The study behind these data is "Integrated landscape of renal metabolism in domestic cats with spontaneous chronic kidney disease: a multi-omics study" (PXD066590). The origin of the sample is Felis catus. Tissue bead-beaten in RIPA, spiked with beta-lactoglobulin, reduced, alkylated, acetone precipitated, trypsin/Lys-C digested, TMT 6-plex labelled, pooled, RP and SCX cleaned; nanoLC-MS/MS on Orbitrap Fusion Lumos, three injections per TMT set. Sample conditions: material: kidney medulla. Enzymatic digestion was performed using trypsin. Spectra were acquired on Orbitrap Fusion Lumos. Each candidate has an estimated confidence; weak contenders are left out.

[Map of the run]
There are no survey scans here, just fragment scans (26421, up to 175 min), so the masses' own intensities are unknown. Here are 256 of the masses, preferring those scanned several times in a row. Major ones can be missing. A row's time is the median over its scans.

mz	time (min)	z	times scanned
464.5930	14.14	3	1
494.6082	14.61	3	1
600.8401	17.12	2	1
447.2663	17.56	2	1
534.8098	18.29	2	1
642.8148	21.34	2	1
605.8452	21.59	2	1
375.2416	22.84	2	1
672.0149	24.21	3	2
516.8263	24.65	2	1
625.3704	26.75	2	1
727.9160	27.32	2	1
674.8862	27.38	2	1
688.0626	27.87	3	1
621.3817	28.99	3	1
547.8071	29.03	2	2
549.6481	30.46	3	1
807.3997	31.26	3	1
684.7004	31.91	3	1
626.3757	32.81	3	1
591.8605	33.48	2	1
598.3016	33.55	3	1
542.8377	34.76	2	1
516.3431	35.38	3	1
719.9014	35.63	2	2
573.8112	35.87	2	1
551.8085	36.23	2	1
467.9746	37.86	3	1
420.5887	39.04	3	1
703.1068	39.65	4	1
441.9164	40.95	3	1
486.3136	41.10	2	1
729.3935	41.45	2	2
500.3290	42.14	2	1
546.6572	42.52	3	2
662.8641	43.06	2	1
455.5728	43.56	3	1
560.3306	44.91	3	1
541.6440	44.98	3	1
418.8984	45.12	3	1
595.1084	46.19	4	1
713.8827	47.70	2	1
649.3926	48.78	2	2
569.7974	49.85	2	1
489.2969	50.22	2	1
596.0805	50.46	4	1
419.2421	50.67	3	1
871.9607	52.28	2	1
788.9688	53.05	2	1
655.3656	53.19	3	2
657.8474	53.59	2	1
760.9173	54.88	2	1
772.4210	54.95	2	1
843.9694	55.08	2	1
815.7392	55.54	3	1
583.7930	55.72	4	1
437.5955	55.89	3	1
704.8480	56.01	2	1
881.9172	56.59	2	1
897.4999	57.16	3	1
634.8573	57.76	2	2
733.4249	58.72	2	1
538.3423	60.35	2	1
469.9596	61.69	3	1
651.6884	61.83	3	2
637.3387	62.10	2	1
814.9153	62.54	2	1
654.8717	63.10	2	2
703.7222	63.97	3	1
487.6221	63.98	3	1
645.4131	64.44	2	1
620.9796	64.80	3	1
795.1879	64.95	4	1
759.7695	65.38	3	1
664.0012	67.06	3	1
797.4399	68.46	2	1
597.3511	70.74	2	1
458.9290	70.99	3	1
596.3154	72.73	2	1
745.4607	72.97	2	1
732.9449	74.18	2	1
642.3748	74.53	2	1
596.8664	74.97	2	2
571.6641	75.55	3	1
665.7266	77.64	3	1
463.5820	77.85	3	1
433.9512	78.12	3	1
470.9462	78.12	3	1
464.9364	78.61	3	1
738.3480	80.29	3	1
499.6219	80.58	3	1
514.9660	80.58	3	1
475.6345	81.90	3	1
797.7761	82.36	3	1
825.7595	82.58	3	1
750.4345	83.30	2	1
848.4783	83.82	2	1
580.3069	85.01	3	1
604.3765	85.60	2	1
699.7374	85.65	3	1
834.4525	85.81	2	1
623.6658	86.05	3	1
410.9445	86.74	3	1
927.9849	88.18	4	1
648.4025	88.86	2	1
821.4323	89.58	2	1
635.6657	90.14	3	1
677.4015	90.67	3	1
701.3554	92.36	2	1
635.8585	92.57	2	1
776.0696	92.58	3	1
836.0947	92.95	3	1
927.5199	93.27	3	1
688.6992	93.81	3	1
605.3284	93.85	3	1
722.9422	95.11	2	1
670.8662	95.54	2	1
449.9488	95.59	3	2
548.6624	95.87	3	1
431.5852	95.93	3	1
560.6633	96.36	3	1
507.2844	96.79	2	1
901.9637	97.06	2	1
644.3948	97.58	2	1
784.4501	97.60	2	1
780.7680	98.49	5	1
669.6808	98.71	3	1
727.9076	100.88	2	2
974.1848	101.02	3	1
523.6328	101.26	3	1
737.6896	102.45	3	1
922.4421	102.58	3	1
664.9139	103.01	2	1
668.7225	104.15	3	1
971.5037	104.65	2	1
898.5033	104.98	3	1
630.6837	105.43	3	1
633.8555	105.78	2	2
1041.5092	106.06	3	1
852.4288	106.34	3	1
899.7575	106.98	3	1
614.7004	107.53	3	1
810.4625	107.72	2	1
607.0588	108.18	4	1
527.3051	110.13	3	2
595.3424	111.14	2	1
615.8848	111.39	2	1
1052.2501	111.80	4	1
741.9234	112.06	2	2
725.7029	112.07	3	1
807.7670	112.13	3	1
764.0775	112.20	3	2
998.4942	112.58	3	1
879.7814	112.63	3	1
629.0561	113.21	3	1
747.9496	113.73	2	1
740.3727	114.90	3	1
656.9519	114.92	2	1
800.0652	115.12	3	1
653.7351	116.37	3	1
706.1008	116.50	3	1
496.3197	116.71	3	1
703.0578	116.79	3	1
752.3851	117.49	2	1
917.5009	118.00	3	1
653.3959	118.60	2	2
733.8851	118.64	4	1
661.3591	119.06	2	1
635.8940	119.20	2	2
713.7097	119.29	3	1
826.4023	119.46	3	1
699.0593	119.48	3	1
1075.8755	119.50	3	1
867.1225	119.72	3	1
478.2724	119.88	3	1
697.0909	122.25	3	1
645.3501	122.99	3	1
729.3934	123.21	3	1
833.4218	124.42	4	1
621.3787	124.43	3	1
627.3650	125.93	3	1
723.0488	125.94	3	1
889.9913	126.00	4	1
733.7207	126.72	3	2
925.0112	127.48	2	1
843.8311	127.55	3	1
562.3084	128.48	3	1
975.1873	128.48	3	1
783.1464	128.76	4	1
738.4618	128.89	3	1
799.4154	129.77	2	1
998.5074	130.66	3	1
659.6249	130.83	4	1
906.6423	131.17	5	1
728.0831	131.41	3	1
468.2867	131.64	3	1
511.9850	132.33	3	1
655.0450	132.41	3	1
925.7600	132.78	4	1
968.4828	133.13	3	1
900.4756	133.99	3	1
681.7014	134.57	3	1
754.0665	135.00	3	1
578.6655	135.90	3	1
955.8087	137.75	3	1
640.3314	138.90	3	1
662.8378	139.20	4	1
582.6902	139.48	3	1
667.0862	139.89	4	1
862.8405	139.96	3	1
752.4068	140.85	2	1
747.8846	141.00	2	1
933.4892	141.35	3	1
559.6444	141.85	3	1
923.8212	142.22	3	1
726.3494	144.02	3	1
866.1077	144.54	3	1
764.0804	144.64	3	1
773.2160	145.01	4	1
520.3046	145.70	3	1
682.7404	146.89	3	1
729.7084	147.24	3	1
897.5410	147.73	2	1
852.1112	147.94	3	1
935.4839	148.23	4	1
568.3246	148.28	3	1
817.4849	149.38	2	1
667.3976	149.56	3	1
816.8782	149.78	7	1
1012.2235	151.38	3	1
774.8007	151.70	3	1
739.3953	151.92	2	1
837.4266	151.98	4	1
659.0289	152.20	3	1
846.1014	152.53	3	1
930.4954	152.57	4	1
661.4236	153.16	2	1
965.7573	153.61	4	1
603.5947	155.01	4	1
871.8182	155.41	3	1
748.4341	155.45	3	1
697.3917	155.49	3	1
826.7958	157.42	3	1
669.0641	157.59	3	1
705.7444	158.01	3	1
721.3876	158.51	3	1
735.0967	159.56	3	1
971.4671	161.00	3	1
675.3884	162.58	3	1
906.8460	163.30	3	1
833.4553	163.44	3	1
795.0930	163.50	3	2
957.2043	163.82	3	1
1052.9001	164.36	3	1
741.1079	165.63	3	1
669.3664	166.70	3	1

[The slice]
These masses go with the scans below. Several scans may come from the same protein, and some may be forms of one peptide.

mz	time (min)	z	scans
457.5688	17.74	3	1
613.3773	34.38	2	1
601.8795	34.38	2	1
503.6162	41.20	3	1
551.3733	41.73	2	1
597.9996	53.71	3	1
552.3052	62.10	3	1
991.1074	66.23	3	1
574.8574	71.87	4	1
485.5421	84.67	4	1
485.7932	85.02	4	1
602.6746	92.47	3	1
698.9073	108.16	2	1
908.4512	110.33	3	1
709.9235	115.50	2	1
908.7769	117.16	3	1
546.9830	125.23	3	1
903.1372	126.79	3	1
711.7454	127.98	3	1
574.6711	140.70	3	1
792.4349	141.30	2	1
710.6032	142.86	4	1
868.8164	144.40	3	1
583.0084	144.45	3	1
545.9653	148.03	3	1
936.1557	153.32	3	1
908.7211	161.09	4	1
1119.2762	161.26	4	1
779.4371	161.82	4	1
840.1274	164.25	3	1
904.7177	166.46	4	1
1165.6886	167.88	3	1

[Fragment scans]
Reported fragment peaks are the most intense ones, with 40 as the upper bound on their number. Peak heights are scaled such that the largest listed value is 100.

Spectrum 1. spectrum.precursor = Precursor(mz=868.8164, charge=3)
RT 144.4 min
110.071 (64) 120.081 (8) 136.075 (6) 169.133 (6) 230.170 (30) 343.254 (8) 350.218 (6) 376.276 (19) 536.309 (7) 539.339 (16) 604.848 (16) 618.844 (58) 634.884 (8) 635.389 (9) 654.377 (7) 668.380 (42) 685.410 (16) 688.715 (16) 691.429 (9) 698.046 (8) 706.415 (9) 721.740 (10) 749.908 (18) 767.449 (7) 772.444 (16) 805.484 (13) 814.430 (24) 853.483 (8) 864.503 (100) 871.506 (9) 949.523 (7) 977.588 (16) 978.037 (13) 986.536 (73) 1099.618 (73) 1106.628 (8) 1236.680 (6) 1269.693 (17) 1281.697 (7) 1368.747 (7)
Matched peaks: 376.276 [y1], 539.339 [y2], 668.380 [y3], 767.449 [y4], 864.503 [y5], 977.588 [y6], 1106.628 [y7], 1269.693 [y8], 343.254 [b1], 685.410 [b5], 772.444 [b6], 871.506 [b7], 986.536 [b8], 1099.618 [b9], 1236.680 [b10], 618.844 [b10++], 749.908 [b12++], 814.430 [b13++], 350.218 [internal LHV], 110.071 [imm. H], 136.075 [imm. Y], 230.170 [tag ion]
Best match: [TMT6plex]-LGLGDSVDLHVYEIPVEYK[TMT6plex] [0.99]
Source protein: Pyroglutamyl-peptidase I (PGPEP1, A0ABI7YPP7)

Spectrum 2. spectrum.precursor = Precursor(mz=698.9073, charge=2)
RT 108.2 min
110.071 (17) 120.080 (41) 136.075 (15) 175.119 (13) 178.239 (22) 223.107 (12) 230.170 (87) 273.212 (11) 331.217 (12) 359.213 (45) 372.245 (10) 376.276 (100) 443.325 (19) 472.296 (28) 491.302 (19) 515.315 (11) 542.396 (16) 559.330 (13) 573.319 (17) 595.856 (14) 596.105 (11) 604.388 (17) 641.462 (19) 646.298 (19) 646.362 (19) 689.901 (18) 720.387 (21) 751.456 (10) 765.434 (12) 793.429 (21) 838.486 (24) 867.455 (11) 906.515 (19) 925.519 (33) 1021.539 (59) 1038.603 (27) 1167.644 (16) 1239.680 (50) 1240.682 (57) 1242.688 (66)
Matched peaks: 376.276 [y1], 491.302 [y2], 604.388 [y3], 751.456 [y4], 838.486 [y5], 925.519 [y6], 1038.603 [y7], 359.213 [b1], 472.296 [b2], 559.330 [b3], 646.362 [b4], 793.429 [b5], 906.515 [b6], 1021.539 [b7], 331.217 [a1], 765.434 [a5], 689.901 [prec-H2O++], 120.080 [imm. F], 230.170 [tag ion]
Best match: [TMT6plex]-ELSSFIDK[TMT6plex] [0.99]
Source protein: Vitamin D-binding protein (GC, A0ABI7XRM3)

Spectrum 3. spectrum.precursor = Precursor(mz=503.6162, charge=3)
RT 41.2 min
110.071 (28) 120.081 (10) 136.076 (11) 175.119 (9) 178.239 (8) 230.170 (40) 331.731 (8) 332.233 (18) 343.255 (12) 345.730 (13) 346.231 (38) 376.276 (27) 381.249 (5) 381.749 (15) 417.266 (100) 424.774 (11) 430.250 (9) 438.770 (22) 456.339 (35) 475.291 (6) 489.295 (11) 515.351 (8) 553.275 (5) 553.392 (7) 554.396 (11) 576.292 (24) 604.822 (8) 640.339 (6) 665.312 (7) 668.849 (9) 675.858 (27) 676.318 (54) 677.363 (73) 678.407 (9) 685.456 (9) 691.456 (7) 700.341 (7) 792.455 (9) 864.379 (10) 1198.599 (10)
Matched peaks: 376.276 [y1], 417.266 [y5++], 604.822 [y8++], 430.250 [b2], 676.318 [b4], 864.379 [b6], 515.351 [y2-NH3], 685.456 [y4-NH3], 230.170 [tag ion]
Best match: [TMT6plex]-AEMDMGLRK[TMT6plex] [0.98]
Source protein: hexokinase (HK1, A0ABI7Y7U3)

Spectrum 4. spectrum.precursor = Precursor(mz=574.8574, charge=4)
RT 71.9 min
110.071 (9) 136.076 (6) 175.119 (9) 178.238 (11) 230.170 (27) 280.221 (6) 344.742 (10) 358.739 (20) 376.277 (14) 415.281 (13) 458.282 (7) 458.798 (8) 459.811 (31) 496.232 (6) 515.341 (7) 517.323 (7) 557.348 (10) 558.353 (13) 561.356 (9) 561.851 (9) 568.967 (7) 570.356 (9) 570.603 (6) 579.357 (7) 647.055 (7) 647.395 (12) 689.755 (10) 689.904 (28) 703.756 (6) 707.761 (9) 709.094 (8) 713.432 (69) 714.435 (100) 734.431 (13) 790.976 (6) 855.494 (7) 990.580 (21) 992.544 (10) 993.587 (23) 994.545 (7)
Matched peaks: 376.277 [y1], 561.356 [y3], 459.811 [y4++], 517.323 [y5++], 647.395 [y7++], 734.431 [y9++], 790.976 [y10++], 855.494 [y11++], 358.739 [b2++], 415.281 [b3++], 458.798 [b4++], 689.904 [b8++], 579.357 [b9+++], 570.356 [prec-H2O++++], 570.603 [prec-NH3++++], 230.170 [tag ion]
Best match: [TMT6plex]-K[TMT6plex]ELSSFIDK[TMT6plex]GQK[TMT6plex] [0.99]
Source protein: Vitamin D-binding protein (GC, A0ABI7XRM3)

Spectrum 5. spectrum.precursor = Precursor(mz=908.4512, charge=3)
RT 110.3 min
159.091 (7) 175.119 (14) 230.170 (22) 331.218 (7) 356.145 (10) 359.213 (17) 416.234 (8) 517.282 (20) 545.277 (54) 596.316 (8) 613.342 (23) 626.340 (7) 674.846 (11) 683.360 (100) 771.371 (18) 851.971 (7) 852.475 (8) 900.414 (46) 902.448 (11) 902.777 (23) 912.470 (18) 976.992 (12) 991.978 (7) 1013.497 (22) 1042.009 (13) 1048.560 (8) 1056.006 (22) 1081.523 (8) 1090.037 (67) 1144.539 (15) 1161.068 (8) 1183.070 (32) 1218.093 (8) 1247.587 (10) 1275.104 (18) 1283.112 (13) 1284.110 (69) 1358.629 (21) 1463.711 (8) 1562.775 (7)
Matched peaks: 175.119 [y1], 613.342 [y5], 626.340 [y10++], 683.360 [y11++], 912.470 [y15++], 976.992 [y16++], 1090.037 [y18++], 1183.070 [y20++], 359.213 [b1], 416.234 [b2], 545.277 [b3], 771.371 [b5], 900.414 [b6], 1013.497 [b7], 1144.539 [b8], 1358.629 [b10], 991.978 [b15++], 1056.006 [b16++], 1161.068 [b18++], 1218.093 [b19++], 596.316 [y5-NH3], 1048.560 [y9-NH3], 674.846 [y11-NH3++], 1463.711 [y12-NH3], 1562.775 [y13-NH3], 1081.523 [y18-NH3++], 331.218 [a1], 517.282 [a3], 902.448 [prec-H2O+++], 902.777 [prec-NH3+++], 356.145 [internal EPE], 159.091 [imm. W], 230.170 [tag ion]
Best match: [TMT6plex]-EGEPEELMVDNWRPAQPLNNR [0.99]
Source protein: Carbonic anhydrase (CA2, A0ABI7XXV4)

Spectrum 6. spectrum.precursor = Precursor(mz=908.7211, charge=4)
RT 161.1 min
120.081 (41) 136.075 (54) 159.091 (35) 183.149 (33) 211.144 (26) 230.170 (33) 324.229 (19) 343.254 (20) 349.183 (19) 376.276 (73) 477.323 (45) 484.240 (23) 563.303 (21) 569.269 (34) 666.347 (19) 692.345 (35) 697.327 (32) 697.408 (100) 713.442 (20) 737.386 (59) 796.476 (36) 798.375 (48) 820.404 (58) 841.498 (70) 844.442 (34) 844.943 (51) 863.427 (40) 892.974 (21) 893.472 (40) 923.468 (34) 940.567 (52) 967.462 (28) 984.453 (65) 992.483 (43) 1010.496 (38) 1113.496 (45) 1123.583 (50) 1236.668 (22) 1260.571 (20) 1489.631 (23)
Matched peaks: 376.276 [y1], 477.323 [y2], 697.408 [y4], 796.476 [y5], 563.303 [b3], 692.345 [b4], 820.404 [b5], 324.229 [internal LPL], 120.081 [imm. F], 136.075 [imm. Y], 230.170 [tag ion]
Best match: [TMT6plex]-DFAEQFM[Oxidation]YEYSINYGQAPLPLLVGYTK[TMT6plex] [0.85]; or something else [0.15]
Source protein: Vitamin D-binding protein (GC, A0ABI7XRM3)

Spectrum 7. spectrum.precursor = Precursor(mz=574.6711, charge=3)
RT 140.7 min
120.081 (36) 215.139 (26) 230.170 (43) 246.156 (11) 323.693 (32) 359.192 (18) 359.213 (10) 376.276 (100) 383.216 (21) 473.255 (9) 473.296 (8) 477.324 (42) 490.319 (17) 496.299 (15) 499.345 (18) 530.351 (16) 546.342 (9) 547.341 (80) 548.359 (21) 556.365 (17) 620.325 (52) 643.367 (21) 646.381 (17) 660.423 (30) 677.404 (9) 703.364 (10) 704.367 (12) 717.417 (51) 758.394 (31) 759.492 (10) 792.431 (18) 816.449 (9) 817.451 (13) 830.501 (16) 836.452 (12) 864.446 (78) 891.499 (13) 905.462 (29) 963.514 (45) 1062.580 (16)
Matched peaks: 376.276 [y1], 490.319 [y2], 547.341 [y3], 660.423 [y4], 759.492 [y5], 359.213 [b1], 473.255 [b2], 620.325 [b3], 864.446 [b5], 963.514 [b6], 1062.580 [b7], 473.296 [y2-NH3], 836.452 [a5], 120.081 [imm. F], 230.170 [tag ion]
Best match: [TMT6plex]-ENFPFVVLGNK[TMT6plex] [0.99]
Source protein: Ras-related protein Rab-7a (RAB7A, A0ABI7WWQ7)

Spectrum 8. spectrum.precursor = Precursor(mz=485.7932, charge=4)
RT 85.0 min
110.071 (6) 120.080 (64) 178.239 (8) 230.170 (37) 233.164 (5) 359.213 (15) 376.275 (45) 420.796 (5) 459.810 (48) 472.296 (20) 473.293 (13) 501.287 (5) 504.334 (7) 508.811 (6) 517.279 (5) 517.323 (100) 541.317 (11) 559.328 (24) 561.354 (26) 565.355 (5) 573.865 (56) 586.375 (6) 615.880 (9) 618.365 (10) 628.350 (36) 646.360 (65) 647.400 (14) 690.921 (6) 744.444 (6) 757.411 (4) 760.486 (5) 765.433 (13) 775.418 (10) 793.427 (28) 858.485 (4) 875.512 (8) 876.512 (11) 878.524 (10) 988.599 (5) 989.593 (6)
Matched peaks: 376.275 [y1], 504.334 [y2], 561.354 [y3], 459.810 [y4++], 517.323 [y5++], 573.865 [y6++], 647.400 [y7++], 690.921 [y8++], 359.213 [b1], 472.296 [b2], 559.328 [b3], 646.360 [b4], 793.427 [b5], 508.811 [y5-NH3++], 565.355 [y6-NH3++], 541.317 [b3-H2O], 628.350 [b4-H2O], 775.418 [b5-H2O], 618.365 [a4], 765.433 [a5], 473.293 [internal DK[TMT6plex]], 586.375 [internal IDK[TMT6plex]], 120.080 [imm. F], 230.170 [tag ion]
Best match: [TMT6plex]-ELSSFIDK[TMT6plex]GQK[TMT6plex] via the M+1 peak [0.99]
Source protein: Vitamin D-binding protein (GC, A0ABI7XRM3)

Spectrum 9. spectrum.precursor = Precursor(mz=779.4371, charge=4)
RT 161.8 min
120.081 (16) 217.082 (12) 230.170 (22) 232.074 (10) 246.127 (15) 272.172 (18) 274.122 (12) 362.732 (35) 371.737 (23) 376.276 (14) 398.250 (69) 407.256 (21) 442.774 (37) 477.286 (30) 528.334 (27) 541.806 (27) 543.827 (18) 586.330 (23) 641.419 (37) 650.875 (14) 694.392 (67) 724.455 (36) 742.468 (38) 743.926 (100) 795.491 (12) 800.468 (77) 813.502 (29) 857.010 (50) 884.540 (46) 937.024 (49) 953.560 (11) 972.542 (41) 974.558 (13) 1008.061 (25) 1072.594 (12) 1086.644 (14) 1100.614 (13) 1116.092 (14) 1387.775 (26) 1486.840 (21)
Matched peaks: 272.172 [y2], 1086.644 [y7], 543.827 [y7++], 650.875 [y9++], 1387.775 [y10], 694.392 [y10++], 1486.840 [y11], 743.926 [y11++], 800.468 [y12++], 857.010 [y13++], 937.024 [y14++], 972.542 [y15++], 1008.061 [y16++], 1116.092 [y18++], 528.334 [b3], 641.419 [b4], 742.468 [b5], 813.502 [b6], 884.540 [b7], 1100.614 [b9], 724.455 [b5-H2O], 795.491 [b6-H2O], 953.560 [b8-H2O], 217.082 [internal SE], 232.074 [internal AC[Carbamidomethyl]], 246.127 [internal C[Carbamidomethyl]L-CO], 274.122 [internal C[Carbamidomethyl]L], 230.170 [tag ion]
Best match: [TMT6plex]-INALTAASEAAC[Carbamidomethyl]LIVSVDETIK[TMT6plex]NPR [0.99]
Source protein: T-complex protein 1 subunit eta (CCT7, A0ABI7X8I1)

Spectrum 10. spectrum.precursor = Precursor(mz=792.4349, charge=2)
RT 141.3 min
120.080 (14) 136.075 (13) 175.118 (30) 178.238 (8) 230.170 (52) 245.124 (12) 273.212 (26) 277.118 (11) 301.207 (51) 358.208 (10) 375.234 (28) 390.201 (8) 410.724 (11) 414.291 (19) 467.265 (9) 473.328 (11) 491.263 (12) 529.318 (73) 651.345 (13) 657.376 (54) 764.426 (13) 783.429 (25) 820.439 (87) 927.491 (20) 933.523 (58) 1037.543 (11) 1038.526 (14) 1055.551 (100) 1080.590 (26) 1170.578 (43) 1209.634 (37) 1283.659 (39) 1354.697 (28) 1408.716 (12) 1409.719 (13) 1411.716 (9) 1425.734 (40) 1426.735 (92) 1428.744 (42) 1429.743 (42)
Matched peaks: 175.118 [y1], 375.234 [y3], 651.345 [y5], 764.426 [y6], 927.491 [y7], 1055.551 [y8], 1170.578 [y9], 1283.659 [y10], 301.207 [b1], 414.291 [b2], 529.318 [b3], 657.376 [b4], 820.439 [b5], 933.523 [b6], 1080.590 [b7], 1209.634 [b8], 245.124 [y2-NH3], 358.208 [y3-NH3], 1037.543 [y8-H2O], 1038.526 [y8-NH3], 273.212 [a1], 783.429 [prec-H2O++], 277.118 [internal FE], 390.201 [internal IFE], 120.080 [imm. F], 136.075 [imm. Y], 230.170 [tag ion]
Best match: [TMT6plex]-AIDQYIFELSR [0.99]
Source protein: Vitamin D-binding protein (GC, A0ABI7XRM3)

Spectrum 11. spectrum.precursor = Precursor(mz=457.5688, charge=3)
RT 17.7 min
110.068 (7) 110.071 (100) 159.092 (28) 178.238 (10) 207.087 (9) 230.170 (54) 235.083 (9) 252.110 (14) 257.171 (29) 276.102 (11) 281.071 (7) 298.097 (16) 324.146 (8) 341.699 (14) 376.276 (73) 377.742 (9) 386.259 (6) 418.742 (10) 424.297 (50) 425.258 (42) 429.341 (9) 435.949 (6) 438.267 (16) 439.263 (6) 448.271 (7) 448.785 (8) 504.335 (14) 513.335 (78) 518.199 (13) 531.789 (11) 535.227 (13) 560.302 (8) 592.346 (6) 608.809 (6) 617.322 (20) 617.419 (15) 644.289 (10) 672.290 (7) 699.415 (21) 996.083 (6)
Matched peaks: 376.276 [y1], 513.335 [y2], 257.171 [y2++], 699.415 [y3], 418.742 [y4++], 531.789 [y6++], 560.302 [y7++], 617.322 [y8++], 252.110 [b2], 535.227 [b5], 672.290 [b6], 341.699 [y3-NH3++], 608.809 [y8-NH3++], 235.083 [b2-NH3], 518.199 [b5-NH3], 644.289 [a6], 324.146 [internal HW], 110.071 [imm. H], 159.092 [imm. W], 230.170 [tag ion]
Best match: HNGPEHWHK[TMT6plex] [0.99]
Source protein: Carbonic anhydrase (CA2, A0ABI7XXV4)

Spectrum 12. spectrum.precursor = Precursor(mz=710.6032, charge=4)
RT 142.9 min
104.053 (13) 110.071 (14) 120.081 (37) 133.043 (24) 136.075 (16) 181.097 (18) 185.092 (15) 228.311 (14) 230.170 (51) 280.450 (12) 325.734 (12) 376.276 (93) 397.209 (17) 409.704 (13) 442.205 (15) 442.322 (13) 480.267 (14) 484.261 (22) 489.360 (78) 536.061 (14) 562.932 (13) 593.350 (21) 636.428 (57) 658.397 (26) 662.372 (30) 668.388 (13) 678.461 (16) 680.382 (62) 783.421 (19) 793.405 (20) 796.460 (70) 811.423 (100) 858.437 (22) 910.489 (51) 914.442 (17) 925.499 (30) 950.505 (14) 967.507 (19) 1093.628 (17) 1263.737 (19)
Matched peaks: 376.276 [y1], 489.360 [y2], 636.428 [y3], 796.460 [y4], 1093.628 [y7], 480.267 [b2], 593.350 [b3], 680.382 [b4], 811.423 [b5], 910.489 [b6], 967.507 [b7], 662.372 [b4-H2O], 793.405 [b5-H2O], 185.092 [internal SP], 104.053 [imm. M], 120.081 [imm. F], 133.043 [imm. C(cam)], 136.075 [imm. Y], 230.170 [tag ion]
Best match: [TMT6plex]-SYLSMVGSC[Carbamidomethyl]C[Carbamidomethyl]TSPSPTVC[Carbamidomethyl]FLK[TMT6plex] [0.99]
Source protein: Vitamin D-binding protein (GC, A0ABI7XRM3)

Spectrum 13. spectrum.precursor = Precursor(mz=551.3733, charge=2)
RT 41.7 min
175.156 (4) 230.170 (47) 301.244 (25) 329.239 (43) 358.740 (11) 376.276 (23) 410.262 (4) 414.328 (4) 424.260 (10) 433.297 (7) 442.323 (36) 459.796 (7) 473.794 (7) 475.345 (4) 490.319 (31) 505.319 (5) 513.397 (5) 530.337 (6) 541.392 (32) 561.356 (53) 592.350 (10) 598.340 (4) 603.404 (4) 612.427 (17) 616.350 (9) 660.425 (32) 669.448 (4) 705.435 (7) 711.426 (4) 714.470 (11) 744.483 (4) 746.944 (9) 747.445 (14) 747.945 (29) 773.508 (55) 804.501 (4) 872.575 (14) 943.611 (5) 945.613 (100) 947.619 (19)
Matched peaks: 376.276 [y1], 433.297 [y2], 490.319 [y3], 561.356 [y4], 660.425 [y5], 773.508 [y6], 329.239 [b1], 442.323 [b2], 541.392 [b3], 612.427 [b4], 669.448 [b5], 301.244 [a1], 414.328 [a2], 513.397 [a3], 230.170 [tag ion]
Best match: [TMT6plex]-VLVAGGK[TMT6plex] [0.99]
Source protein: Alanine--glyoxylate aminotransferase (AGXT, P41689)

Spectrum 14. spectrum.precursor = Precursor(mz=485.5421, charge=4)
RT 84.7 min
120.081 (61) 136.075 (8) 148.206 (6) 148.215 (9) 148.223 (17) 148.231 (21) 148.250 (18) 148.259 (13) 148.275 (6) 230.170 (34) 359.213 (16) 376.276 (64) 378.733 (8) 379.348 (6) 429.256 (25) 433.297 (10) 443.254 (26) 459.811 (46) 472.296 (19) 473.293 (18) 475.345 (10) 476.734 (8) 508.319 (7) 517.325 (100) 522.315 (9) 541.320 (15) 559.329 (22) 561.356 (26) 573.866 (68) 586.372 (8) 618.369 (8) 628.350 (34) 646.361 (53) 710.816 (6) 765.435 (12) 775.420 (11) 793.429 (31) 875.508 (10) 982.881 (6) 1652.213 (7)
Compared with scan 4, the neutral mass is about 357.26 Da lighter. The peaks in common include scan 4's y1, y3, y4++ and y5++.
Matched peaks: 376.276 [y1], 561.356 [y3], 459.811 [y4++], 517.325 [y5++], 573.866 [y6++], 359.213 [b1], 472.296 [b2], 559.329 [b3], 646.361 [b4], 793.429 [b5], 508.319 [y5-H2O++], 541.320 [b3-H2O], 628.350 [b4-H2O], 775.420 [b5-H2O], 618.369 [a4], 765.435 [a5], 473.293 [internal DK[TMT6plex]], 120.081 [imm. F], 230.170 [tag ion]
Best match: [TMT6plex]-ELSSFIDK[TMT6plex]GQK[TMT6plex] [0.99]
Source protein: Vitamin D-binding protein (GC, A0ABI7XRM3)

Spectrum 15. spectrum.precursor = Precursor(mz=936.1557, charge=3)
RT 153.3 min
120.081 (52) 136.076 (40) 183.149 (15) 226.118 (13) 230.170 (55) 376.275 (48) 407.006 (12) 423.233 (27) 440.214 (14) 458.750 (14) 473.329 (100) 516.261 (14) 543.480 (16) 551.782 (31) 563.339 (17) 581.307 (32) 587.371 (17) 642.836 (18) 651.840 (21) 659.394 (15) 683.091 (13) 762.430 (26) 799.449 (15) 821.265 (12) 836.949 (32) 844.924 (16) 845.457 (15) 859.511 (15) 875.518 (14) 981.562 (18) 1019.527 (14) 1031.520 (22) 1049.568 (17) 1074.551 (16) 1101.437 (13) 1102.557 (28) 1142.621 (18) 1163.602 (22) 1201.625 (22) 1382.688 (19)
Matched peaks: 376.275 [y1], 473.329 [y2], 659.394 [y4], 859.511 [y6], 1019.527 [y7], 762.430 [b6], 875.518 [b7], 1049.568 [b9], 1382.688 [b12], 120.081 [imm. F], 136.076 [imm. Y], 230.170 [tag ion]
Best match: [TMT6plex]-AYGAGLLSSFGELQYC[Carbamidomethyl]LSGEPK[TMT6plex] via the M+1 peak [0.90]
Source protein: phenylalanine 4-monooxygenase (PAH, A0ABI7Y1B0)

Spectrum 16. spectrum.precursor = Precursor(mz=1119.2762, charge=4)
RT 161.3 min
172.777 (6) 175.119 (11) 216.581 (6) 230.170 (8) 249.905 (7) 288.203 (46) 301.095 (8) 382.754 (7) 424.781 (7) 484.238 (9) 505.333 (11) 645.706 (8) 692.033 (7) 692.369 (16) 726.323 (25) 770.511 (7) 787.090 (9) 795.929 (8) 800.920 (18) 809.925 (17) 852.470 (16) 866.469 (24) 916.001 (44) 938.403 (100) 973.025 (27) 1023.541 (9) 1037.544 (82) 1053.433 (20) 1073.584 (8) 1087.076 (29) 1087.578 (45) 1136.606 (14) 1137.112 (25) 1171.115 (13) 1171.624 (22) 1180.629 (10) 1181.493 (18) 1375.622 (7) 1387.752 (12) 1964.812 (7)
Matched peaks: 175.119 [y1], 288.203 [y2], 726.323 [y5], 938.403 [y7], 1053.433 [y8], 1181.493 [y10], 505.333 [b2], 809.925 [b12++], 866.469 [b13++], 916.001 [b14++], 973.025 [b15++], 1037.544 [b16++], 692.033 [b16+++], 1087.076 [b17++], 1136.606 [b18++], 787.090 [b19+++], 800.920 [b12-H2O++], 1171.115 [b19-H2O++], 1171.624 [b19-NH3++], 230.170 [tag ion], 692.369 [b16+++ isotope], 1087.578 [b17++ isotope], 1137.112 [b18++ isotope]
Best match: [TMT6plex]-KFPSSTFEQISHLVNEVVSLTEAC[Carbamidomethyl]C[Carbamidomethyl]AEGADPDC[Carbamidomethyl]YDLR [0.85]; or K[TMT6plex]FPSSTFEQISHLVNEVVSLTEAC[Carbamidomethyl]C[Carbamidomethyl]AEGADPDC[Carbamidomethyl]YDLR [0.05]
The peaks do not settle the modification site.
Source protein: Vitamin D-binding protein (GC, A0ABI7XRM3)

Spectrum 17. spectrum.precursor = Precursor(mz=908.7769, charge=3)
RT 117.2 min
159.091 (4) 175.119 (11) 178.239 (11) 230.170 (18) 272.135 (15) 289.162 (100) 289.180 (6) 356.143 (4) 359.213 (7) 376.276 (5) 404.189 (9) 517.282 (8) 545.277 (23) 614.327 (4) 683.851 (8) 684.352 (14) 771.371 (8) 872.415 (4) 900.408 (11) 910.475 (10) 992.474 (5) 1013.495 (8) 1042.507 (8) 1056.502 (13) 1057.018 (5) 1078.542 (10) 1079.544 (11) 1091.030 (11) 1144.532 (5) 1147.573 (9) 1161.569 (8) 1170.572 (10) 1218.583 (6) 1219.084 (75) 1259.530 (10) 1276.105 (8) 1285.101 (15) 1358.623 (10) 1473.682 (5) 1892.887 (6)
Against scan 5, the neutral mass is about 0.98 Da heavier. Recurring here: that scan's b1, b3, b5, b6, b7, b8, b10 and y1. Shifted by that mass, divided by the ion's charge: that scan's b19++ to 1218.583, y5 to 614.327, y11++ to 683.851.
Matched peaks: 175.119 [y1], 289.162 [y2], 404.189 [y3], 614.327 [y5], 910.475 [y8], 683.851 [y11++], 359.213 [b1], 545.277 [b3], 771.371 [b5], 900.408 [b6], 1013.495 [b7], 1144.532 [b8], 1358.623 [b10], 1218.583 [b19++], 272.135 [y2-NH3], 872.415 [a6], 356.143 [internal EPE], 159.091 [imm. W], 230.170 [tag ion]
Best match: [TMT6plex]-EGEPEELMVDNWRPAQPLN[Deamidated]NR [0.99]
Source protein: Carbonic anhydrase (CA2, A0ABI7XXV4)

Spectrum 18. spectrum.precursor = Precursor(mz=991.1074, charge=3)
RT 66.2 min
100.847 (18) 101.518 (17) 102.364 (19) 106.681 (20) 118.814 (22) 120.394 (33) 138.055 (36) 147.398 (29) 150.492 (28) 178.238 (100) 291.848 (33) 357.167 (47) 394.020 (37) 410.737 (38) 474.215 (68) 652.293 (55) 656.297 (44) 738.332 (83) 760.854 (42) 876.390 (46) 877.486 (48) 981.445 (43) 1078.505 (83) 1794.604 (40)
Matched peaks: 652.293 [y5], 981.445 [y8], 1078.505 [y9], 656.297 [b3], 357.167 [b4++], 876.390 [b5], 474.215 [b6++], 738.332 [b11++]
Best match: [TMT6plex]-C[Carbamidomethyl]HEGYALQDDGVSC[Carbamidomethyl]APTVEYPC[Carbamidomethyl]GR via the M+1 peak [0.90]
Source protein: Coagulation factor VII (F7, A0ABI7Z6F5)

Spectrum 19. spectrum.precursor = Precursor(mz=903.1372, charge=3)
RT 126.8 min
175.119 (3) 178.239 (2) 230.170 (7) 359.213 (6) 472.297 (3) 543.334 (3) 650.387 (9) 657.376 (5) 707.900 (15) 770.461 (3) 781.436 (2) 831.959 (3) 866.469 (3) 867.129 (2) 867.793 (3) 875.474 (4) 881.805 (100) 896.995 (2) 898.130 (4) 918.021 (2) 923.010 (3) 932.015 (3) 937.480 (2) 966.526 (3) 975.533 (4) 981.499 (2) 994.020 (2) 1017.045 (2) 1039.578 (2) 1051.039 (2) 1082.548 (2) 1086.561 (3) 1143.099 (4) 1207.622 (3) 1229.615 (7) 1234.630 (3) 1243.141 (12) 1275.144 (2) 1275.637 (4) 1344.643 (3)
Matched peaks: 175.119 [y1], 359.213 [b1], 472.297 [b2], 543.334 [b3], 657.376 [b4], 770.461 [b5], 650.387 [b8++], 707.900 [b9++], 781.436 [b10++], 831.959 [b11++], 875.474 [b12++], 932.015 [b13++], 975.533 [b14++], 981.499 [y9-CH4SO], 1082.548 [y10-CH4SO], 1229.615 [y11-CH4SO], 1344.643 [y12-CH4SO], 866.469 [b12-H2O++], 923.010 [b13-H2O++], 966.526 [b14-H2O++], 881.805 [prec-CH4SO+++], 230.170 [tag ion]
Best match: [TMT6plex]-ELANLGK[TMT6plex]DDFTSLSM[Oxidation]VSYSR [0.99]
Source protein: Vitamin D-binding protein (GC, A0ABI7XRM3)

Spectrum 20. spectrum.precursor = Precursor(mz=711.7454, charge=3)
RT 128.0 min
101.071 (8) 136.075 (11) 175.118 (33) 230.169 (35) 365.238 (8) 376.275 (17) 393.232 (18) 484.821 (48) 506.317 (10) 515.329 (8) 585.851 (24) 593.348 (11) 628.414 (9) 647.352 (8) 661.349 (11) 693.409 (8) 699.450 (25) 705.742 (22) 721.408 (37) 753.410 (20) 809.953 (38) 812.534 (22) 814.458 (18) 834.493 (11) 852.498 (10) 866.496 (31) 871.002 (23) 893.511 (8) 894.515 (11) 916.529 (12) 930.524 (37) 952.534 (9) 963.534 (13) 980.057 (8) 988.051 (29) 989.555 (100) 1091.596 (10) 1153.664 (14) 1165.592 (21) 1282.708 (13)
Matched peaks: 175.118 [y1], 515.329 [y4], 628.414 [y5], 699.450 [y6], 812.534 [y7], 484.821 [y8++], 585.851 [y10++], 814.458 [y14++], 871.002 [y15++], 393.232 [b1], 506.317 [b2], 593.348 [b3], 721.408 [b4], 834.493 [b5], 963.534 [b6], 1165.592 [b8], 661.349 [b9++], 753.410 [b11++], 809.953 [b12++], 866.496 [b13++], 930.524 [b14++], 980.057 [b15++], 1153.664 [y10-NH3], 1282.708 [y11-NH3], 365.238 [a1], 693.409 [a4], 705.742 [prec-H2O+++], 101.071 [imm. Q], 136.075 [imm. Y], 230.169 [tag ion]
Best match: [TMT6plex]-YLSQIESDRLALLQVR [0.99]
Source protein: hexokinase (HK1, A0ABI7Y7U3)

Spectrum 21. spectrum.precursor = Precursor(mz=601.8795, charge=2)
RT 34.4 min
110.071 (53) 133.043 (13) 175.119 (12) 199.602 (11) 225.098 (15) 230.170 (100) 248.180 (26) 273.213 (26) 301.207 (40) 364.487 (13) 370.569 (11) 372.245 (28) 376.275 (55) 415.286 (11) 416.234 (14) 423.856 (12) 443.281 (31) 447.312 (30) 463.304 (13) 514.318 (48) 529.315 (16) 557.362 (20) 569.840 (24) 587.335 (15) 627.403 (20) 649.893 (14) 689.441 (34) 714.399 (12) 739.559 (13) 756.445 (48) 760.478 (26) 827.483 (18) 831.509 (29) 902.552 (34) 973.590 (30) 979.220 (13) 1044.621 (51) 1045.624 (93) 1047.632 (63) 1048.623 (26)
Matched peaks: 376.275 [y1], 447.312 [y2], 689.441 [y4], 760.478 [y5], 831.509 [y6], 902.552 [y7], 301.207 [b1], 372.245 [b2], 443.281 [b3], 514.318 [b4], 627.403 [b5], 756.445 [b6], 827.483 [b7], 273.213 [a1], 415.286 [a3], 230.170 [tag ion]
Best match: [TMT6plex]-AAAALEAK[TMT6plex] [0.99]
Source protein: Large ribosomal subunit protein uL4 (RPL4, A0ABI7XSW3)

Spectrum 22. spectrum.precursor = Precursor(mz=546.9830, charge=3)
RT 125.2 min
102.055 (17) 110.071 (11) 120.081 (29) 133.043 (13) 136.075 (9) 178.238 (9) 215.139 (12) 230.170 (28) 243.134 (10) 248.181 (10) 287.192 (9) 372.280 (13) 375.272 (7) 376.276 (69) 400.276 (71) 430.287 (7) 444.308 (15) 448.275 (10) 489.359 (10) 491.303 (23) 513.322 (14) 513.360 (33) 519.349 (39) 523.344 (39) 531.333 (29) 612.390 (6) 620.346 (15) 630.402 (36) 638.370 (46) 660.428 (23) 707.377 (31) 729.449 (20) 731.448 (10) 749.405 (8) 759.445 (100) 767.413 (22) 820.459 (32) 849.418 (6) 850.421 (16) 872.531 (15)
Matched peaks: 376.276 [y1], 523.344 [y2], 638.370 [y3], 767.413 [y4], 430.287 [b2], 531.333 [b3], 630.402 [b4], 759.445 [b5], 872.531 [b6], 749.405 [y4-H2O], 513.322 [b3-H2O], 612.390 [b4-H2O], 731.448 [a5], 215.139 [internal EL-CO], 243.134 [internal EL], 102.055 [imm. E], 120.081 [imm. F], 230.170 [tag ion]
Best match: [TMT6plex]-ISTVELEDFK[TMT6plex] [0.99]
Source protein: Asporin (ASPN, A0ABI7X2L0)
Likely also present: [TMT6plex]-AVLFC[Carbamidomethyl]LSEDK[TMT6plex], charge 3, m/z 547.31; its peaks: 400.276 [b2], 491.303 [y2], 513.360 [b3], 620.346 [y3], 660.428 [b4], 707.377 [y4], 820.459 [b5]

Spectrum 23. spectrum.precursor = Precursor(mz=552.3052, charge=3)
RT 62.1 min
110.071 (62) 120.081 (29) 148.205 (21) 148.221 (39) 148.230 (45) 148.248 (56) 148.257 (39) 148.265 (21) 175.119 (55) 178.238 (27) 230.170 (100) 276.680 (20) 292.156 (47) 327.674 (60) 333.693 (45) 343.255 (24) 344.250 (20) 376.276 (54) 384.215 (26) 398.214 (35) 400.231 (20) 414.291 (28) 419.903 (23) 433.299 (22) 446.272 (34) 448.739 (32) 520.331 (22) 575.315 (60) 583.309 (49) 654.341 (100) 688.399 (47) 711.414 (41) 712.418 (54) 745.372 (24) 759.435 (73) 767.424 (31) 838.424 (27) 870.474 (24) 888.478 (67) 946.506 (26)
Matched peaks: 175.119 [y1], 446.272 [y4], 575.315 [y5], 688.399 [y6], 759.435 [y7], 888.478 [y8], 583.309 [b3], 292.156 [b3++], 654.341 [b4], 327.674 [b4++], 767.424 [b5], 384.215 [b5++], 448.739 [b6++], 870.474 [y8-H2O], 110.071 [imm. H], 230.170 [tag ion]
Best match: [TMT6plex]-HSEALEALETGIR [0.99]
Source protein: FERM, ARHGEF and pleckstrin domain-containing protein 1 (FARP1, A0ABI7YJ78)

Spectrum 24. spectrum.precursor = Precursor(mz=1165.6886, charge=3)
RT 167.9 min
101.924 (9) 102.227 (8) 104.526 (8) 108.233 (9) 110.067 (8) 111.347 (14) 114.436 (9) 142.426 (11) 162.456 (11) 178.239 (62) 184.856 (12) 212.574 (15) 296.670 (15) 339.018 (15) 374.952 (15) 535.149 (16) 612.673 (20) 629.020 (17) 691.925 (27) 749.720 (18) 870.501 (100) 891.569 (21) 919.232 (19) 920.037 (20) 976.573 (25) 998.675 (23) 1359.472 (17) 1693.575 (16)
Matched peaks: 891.569 [y6], 998.675 [b5], 691.925 [b9++], 870.501 [b12++], 920.037 [b13++], 976.573 [b14++]
Best match: [TMT6plex]-LAQK[TMT6plex]VPTADLEDVLPLAEEITTILSK[TMT6plex] [0.60]; or something else [0.40]
Source protein: Vitamin D-binding protein (GC, A0ABI7XRM3), if the peptide is right

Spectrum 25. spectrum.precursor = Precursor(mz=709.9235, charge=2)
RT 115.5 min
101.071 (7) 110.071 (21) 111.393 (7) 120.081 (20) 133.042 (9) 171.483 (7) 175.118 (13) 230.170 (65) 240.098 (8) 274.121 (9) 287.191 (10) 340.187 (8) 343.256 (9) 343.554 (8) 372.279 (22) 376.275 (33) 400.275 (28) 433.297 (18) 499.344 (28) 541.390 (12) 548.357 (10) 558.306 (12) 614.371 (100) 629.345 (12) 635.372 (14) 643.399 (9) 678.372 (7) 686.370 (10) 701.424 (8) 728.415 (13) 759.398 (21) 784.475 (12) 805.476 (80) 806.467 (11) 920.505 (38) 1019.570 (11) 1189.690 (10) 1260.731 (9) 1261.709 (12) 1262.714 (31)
Matched peaks: none
Best match: not identified

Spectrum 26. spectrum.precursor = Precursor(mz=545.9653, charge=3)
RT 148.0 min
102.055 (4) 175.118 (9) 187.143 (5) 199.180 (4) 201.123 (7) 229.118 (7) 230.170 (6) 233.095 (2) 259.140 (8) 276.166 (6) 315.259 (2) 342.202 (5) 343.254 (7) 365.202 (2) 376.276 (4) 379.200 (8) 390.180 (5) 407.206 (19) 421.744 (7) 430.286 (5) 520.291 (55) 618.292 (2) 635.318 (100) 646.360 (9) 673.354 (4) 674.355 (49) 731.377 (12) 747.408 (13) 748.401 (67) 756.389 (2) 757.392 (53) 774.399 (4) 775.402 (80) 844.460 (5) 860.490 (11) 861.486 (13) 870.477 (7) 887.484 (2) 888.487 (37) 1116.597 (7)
Matched peaks: 175.118 [y1], 276.166 [y2], 407.206 [y3], 520.291 [y4], 635.318 [y5], 748.401 [y6], 861.486 [y7], 343.254 [b1], 430.286 [b2], 674.355 [b4], 775.402 [b5], 888.487 [b6], 1116.597 [b8], 259.140 [y2-NH3], 390.180 [y3-NH3], 618.292 [y5-NH3], 731.377 [y6-NH3], 844.460 [y7-NH3], 757.392 [b5-H2O], 870.477 [b6-H2O], 315.259 [a1], 646.360 [a4], 747.408 [a5], 860.490 [a6], 201.123 [internal ID-CO], 229.118 [internal ID], 233.095 [internal MT], 342.202 [internal LID], 102.055 [imm. E], 230.170 [tag ion]
Best match: [TMT6plex]-LSDETLIDIMTR [0.99]
Source protein: hexokinase (HK1, A0ABI7Y7U3)

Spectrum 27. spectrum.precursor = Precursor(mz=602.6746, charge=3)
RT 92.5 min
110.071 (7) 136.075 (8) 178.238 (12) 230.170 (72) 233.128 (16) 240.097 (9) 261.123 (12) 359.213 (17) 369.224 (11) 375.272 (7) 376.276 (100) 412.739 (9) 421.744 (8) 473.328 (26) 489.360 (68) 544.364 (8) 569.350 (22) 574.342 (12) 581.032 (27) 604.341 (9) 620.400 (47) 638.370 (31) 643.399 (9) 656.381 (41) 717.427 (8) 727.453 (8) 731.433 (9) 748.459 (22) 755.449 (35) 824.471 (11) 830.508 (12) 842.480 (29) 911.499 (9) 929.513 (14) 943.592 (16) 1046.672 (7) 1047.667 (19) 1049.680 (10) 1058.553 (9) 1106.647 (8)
Matched peaks: 376.276 [y1], 489.360 [y2], 620.400 [y3], 748.459 [y4], 359.213 [b1], 569.350 [b3], 656.381 [b4], 755.449 [b5], 842.480 [b6], 929.513 [b7], 1058.553 [b8], 731.433 [y4-NH3], 638.370 [b4-H2O], 824.471 [b6-H2O], 911.499 [b7-H2O], 727.453 [a5], 230.170 [tag ion]
Best match: [TMT6plex]-EPISVSSEQMLK[TMT6plex] [0.99]
Source protein: Carbonic anhydrase (CA2, A0ABI7XXV4)

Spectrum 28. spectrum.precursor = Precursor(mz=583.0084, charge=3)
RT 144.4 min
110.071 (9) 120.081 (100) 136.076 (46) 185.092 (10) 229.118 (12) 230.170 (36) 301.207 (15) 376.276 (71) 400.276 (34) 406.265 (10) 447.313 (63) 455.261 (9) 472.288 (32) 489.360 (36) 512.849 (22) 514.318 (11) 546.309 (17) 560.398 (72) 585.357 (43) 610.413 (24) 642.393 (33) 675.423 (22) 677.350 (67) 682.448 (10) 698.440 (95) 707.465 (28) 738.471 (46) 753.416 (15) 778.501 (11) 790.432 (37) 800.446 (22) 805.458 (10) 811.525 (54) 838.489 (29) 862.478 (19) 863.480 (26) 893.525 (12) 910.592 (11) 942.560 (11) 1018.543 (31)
Matched peaks: 472.288 [y4], 642.393 [y6], 805.458 [y7], 862.478 [y8], 301.207 [b1], 400.276 [b2], 610.413 [b4], 738.471 [b6], 942.560 [b8], 455.261 [y4-NH3], 120.081 [imm. F], 136.076 [imm. Y], 230.170 [tag ion]
Best match: [TMT6plex]-AVPLAGFGYGLPISR [0.99]
Source protein: Protein-serine/threonine kinase (PDK1, A0ABI7ZVM6)

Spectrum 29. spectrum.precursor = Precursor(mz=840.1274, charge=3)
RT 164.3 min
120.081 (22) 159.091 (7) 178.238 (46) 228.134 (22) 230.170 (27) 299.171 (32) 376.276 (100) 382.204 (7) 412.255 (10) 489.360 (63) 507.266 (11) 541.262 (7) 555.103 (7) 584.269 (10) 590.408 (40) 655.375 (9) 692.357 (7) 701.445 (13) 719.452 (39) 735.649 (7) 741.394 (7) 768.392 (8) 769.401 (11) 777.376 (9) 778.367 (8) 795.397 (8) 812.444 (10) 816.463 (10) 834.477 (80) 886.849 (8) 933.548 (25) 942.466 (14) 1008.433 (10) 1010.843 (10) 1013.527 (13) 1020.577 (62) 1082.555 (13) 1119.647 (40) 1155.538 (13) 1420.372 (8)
Matched peaks: 376.276 [y1], 489.360 [y2], 590.408 [y3], 719.452 [y4], 834.477 [y5], 933.548 [y6], 1020.577 [y7], 1119.647 [y8], 228.134 [b2], 299.171 [b3], 412.255 [b4], 655.375 [b7], 1013.527 [b11], 701.445 [y4-H2O], 816.463 [y5-H2O], 1155.538 [b12-H2O], 230.170 [tag ion]
Best match: INALTAASEAAC[Carbamidomethyl]LIVSVDETIK[TMT6plex] [0.99]
Source protein: T-complex protein 1 subunit eta (CCT7, A0ABI7X8I1)

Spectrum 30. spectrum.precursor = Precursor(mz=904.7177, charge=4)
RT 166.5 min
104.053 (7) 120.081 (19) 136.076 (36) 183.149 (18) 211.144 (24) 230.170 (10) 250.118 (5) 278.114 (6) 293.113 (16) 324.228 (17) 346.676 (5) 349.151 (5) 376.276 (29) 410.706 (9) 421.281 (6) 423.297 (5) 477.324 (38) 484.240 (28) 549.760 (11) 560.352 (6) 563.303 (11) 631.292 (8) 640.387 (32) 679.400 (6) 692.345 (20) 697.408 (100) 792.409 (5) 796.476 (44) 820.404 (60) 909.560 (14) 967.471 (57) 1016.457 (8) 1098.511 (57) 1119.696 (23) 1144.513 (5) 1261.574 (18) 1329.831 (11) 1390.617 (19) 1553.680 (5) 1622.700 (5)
Compared with scan 6, this peptide measures about 16.01 Da lighter. Shared peaks include that scan's b3, b4, b5, y1, y2, y4 and y5.
Matched peaks: 376.276 [y1], 477.324 [y2], 640.387 [y3], 697.408 [y4], 796.476 [y5], 909.560 [y6], 1119.696 [y8], 560.352 [y8++], 1329.831 [y10], 563.303 [b3], 692.345 [b4], 820.404 [b5], 967.471 [b6], 1098.511 [b7], 1261.574 [b8], 1390.617 [b9], 1553.680 [b10], 679.400 [y4-H2O], 1622.700 [b11-H2O], 792.409 [a5], 183.149 [internal PL-CO], 211.144 [internal PL], 250.118 [internal NY-CO], 278.114 [internal NY], 293.113 [internal YE], 324.228 [internal LPL], 349.151 [internal YGQ], 421.281 [internal PLPL], 423.297 [internal PLLV], 104.053 [imm. M], 120.081 [imm. F], 136.076 [imm. Y], 230.170 [tag ion]
Best match: [TMT6plex]-DFAEQFMYEYSINYGQAPLPLLVGYTK[TMT6plex] [0.99]
Source protein: Vitamin D-binding protein (GC, A0ABI7XRM3)

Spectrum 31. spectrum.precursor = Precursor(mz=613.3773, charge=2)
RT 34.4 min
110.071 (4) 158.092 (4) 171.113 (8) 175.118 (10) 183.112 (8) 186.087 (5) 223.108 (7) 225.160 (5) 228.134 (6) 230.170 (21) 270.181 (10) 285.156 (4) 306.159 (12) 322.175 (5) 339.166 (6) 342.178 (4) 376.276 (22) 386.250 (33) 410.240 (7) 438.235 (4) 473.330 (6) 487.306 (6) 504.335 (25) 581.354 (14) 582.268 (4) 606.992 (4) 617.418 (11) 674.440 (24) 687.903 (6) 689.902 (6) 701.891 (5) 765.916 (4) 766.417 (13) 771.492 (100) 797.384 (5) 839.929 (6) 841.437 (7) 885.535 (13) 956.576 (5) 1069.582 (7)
Matched peaks: 376.276 [y1], 504.335 [y2], 617.418 [y3], 674.440 [y4], 771.492 [y5], 386.250 [y5++], 885.535 [y6], 956.576 [y7], 171.113 [b2], 270.181 [b3], 487.306 [y2-NH3], 438.235 [b5-NH3], 158.092 [internal AN-CO], 186.087 [internal AN], 228.134 [internal GVA], 285.156 [internal VAN], 342.178 [internal GVAN], 230.170 [tag ion]
Best match: IGVANPGLQK[TMT6plex] [0.99]
Source protein: Carbonic anhydrase (CA2, A0ABI7XXV4)

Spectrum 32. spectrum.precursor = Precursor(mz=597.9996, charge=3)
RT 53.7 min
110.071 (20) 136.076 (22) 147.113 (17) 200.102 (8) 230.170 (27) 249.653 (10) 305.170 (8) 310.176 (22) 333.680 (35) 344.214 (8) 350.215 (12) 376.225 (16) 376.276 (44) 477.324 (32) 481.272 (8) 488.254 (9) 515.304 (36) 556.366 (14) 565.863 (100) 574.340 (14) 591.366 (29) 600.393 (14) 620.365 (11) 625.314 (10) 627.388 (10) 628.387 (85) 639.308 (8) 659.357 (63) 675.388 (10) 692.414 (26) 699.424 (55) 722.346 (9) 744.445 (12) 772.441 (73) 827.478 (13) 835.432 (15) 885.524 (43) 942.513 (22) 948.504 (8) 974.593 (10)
Matched peaks: 376.276 [y1], 477.324 [y2], 591.366 [y3], 692.414 [y4], 515.304 [b3], 628.387 [b4], 699.424 [b5], 827.478 [b6], 942.513 [b7], 574.340 [y3-NH3], 675.388 [y4-NH3], 600.393 [a4], 200.102 [internal AQ], 230.170 [tag ion]
Best match: [TMT6plex]-DLGLAQDSATNTK[TMT6plex] [0.99]
Source protein: 3-hydroxyisobutyrate dehydrogenase (HIBADH, A0ABI7XB76)

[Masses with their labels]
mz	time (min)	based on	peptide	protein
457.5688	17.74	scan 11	HNGPEHWHK[TMT6plex]	CA2
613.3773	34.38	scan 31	IGVANPGLQK[TMT6plex]	CA2
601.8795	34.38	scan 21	[TMT6plex]-AAAALEAK[TMT6plex]	RPL4
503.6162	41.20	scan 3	[TMT6plex]-AEMDMGLRK[TMT6plex]	HK1
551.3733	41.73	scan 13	[TMT6plex]-VLVAGGK[TMT6plex]	AGXT
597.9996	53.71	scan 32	[TMT6plex]-DLGLAQDSATNTK[TMT6plex]	HIBADH
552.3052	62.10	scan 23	[TMT6plex]-HSEALEALETGIR	FARP1
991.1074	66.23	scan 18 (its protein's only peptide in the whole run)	[TMT6plex]-C[Carbamidomethyl]HEGYALQDDGVSC[Carbamidomethyl]APTVEYPC[Carbamidomethyl]GR via the M+1 peak	Coagulation factor VII (A0ABI7Z6F5) (rests on one peptide)
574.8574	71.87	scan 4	[TMT6plex]-K[TMT6plex]ELSSFIDK[TMT6plex]GQK[TMT6plex]	Vitamin D-binding protein (A0ABI7XRM3)
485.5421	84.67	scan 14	[TMT6plex]-ELSSFIDK[TMT6plex]GQK[TMT6plex]	Vitamin D-binding protein (A0ABI7XRM3)
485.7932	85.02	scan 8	[TMT6plex]-ELSSFIDK[TMT6plex]GQK[TMT6plex] via the M+1 peak	Vitamin D-binding protein (A0ABI7XRM3)
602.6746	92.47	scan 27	[TMT6plex]-EPISVSSEQMLK[TMT6plex]	CA2
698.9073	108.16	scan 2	[TMT6plex]-ELSSFIDK[TMT6plex]	Vitamin D-binding protein (A0ABI7XRM3)
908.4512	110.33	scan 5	[TMT6plex]-EGEPEELMVDNWRPAQPLNNR	CA2
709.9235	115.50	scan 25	unlabelled	-
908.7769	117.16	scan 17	[TMT6plex]-EGEPEELMVDNWRPAQPLN[Deamidated]NR	CA2
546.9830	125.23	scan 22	[TMT6plex]-ISTVELEDFK[TMT6plex]	ASPN
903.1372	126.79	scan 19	[TMT6plex]-ELANLGK[TMT6plex]DDFTSLSM[Oxidation]VSYSR	Vitamin D-binding protein (A0ABI7XRM3)
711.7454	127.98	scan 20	[TMT6plex]-YLSQIESDRLALLQVR	HK1
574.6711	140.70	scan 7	[TMT6plex]-ENFPFVVLGNK[TMT6plex]	RAB7A
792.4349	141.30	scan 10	[TMT6plex]-AIDQYIFELSR	Vitamin D-binding protein (A0ABI7XRM3)
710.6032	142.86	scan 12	[TMT6plex]-SYLSMVGSC[Carbamidomethyl]C[Carbamidomethyl]TSPSPTVC[Carbamidomethyl]FLK[TMT6plex]	Vitamin D-binding protein (A0ABI7XRM3)
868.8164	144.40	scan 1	[TMT6plex]-LGLGDSVDLHVYEIPVEYK[TMT6plex]	PGPEP1
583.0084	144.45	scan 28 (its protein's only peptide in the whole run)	[TMT6plex]-AVPLAGFGYGLPISR	PDK1 (rests on one peptide)
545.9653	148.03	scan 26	[TMT6plex]-LSDETLIDIMTR	HK1
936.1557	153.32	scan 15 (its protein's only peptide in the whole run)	[TMT6plex]-AYGAGLLSSFGELQYC[Carbamidomethyl]LSGEPK[TMT6plex] via the M+1 peak	PAH (rests on one peptide)
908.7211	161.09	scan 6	[TMT6plex]-DFAEQFM[Oxidation]YEYSINYGQAPLPLLVGYTK[TMT6plex]	Vitamin D-binding protein (A0ABI7XRM3)
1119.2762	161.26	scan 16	[TMT6plex]-KFPSSTFEQISHLVNEVVSLTEAC[Carbamidomethyl]C[Carbamidomethyl]AEGADPDC[Carbamidomethyl]YDLR (site uncertain)	Vitamin D-binding protein (A0ABI7XRM3)
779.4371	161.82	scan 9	[TMT6plex]-INALTAASEAAC[Carbamidomethyl]LIVSVDETIK[TMT6plex]NPR	CCT7
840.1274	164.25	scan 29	INALTAASEAAC[Carbamidomethyl]LIVSVDETIK[TMT6plex]	CCT7
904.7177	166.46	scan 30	[TMT6plex]-DFAEQFMYEYSINYGQAPLPLLVGYTK[TMT6plex]	Vitamin D-binding protein (A0ABI7XRM3)
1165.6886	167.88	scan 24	[TMT6plex]-LAQK[TMT6plex]VPTADLEDVLPLAEEITTILSK[TMT6plex] (uncertain)	Vitamin D-binding protein (A0ABI7XRM3), if the peptide is right

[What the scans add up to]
- Scans 2, 4, 6, 8, 10, 12, 14, 16, 19 and 30: 8 peptides of Vitamin D-binding protein (GC, A0ABI7XRM3). These scans cover residues 31-87, 154-201, 342-352 and 394-405 of its 474 residues. Scan 24 may belong here too.
- Scans 3, 20 and 26: 3 peptides of hexokinase (HK1, A0ABI7Y7U3). These scans cover residues 170-181, 632-640 and 925-940 of its 1056 residues.
- Scans 5, 11, 17, 27 and 31: 4 peptides of Carbonic anhydrase (CA2, A0ABI7XXV4). These scans cover residues 10-18, 149-158, 213-224 and 233-253 of its 260 residues.
- Scans 9 and 29: 2 peptides of T-complex protein 1 subunit eta (CCT7, A0ABI7X8I1). These scans cover residues 500-524 of its 543 residues.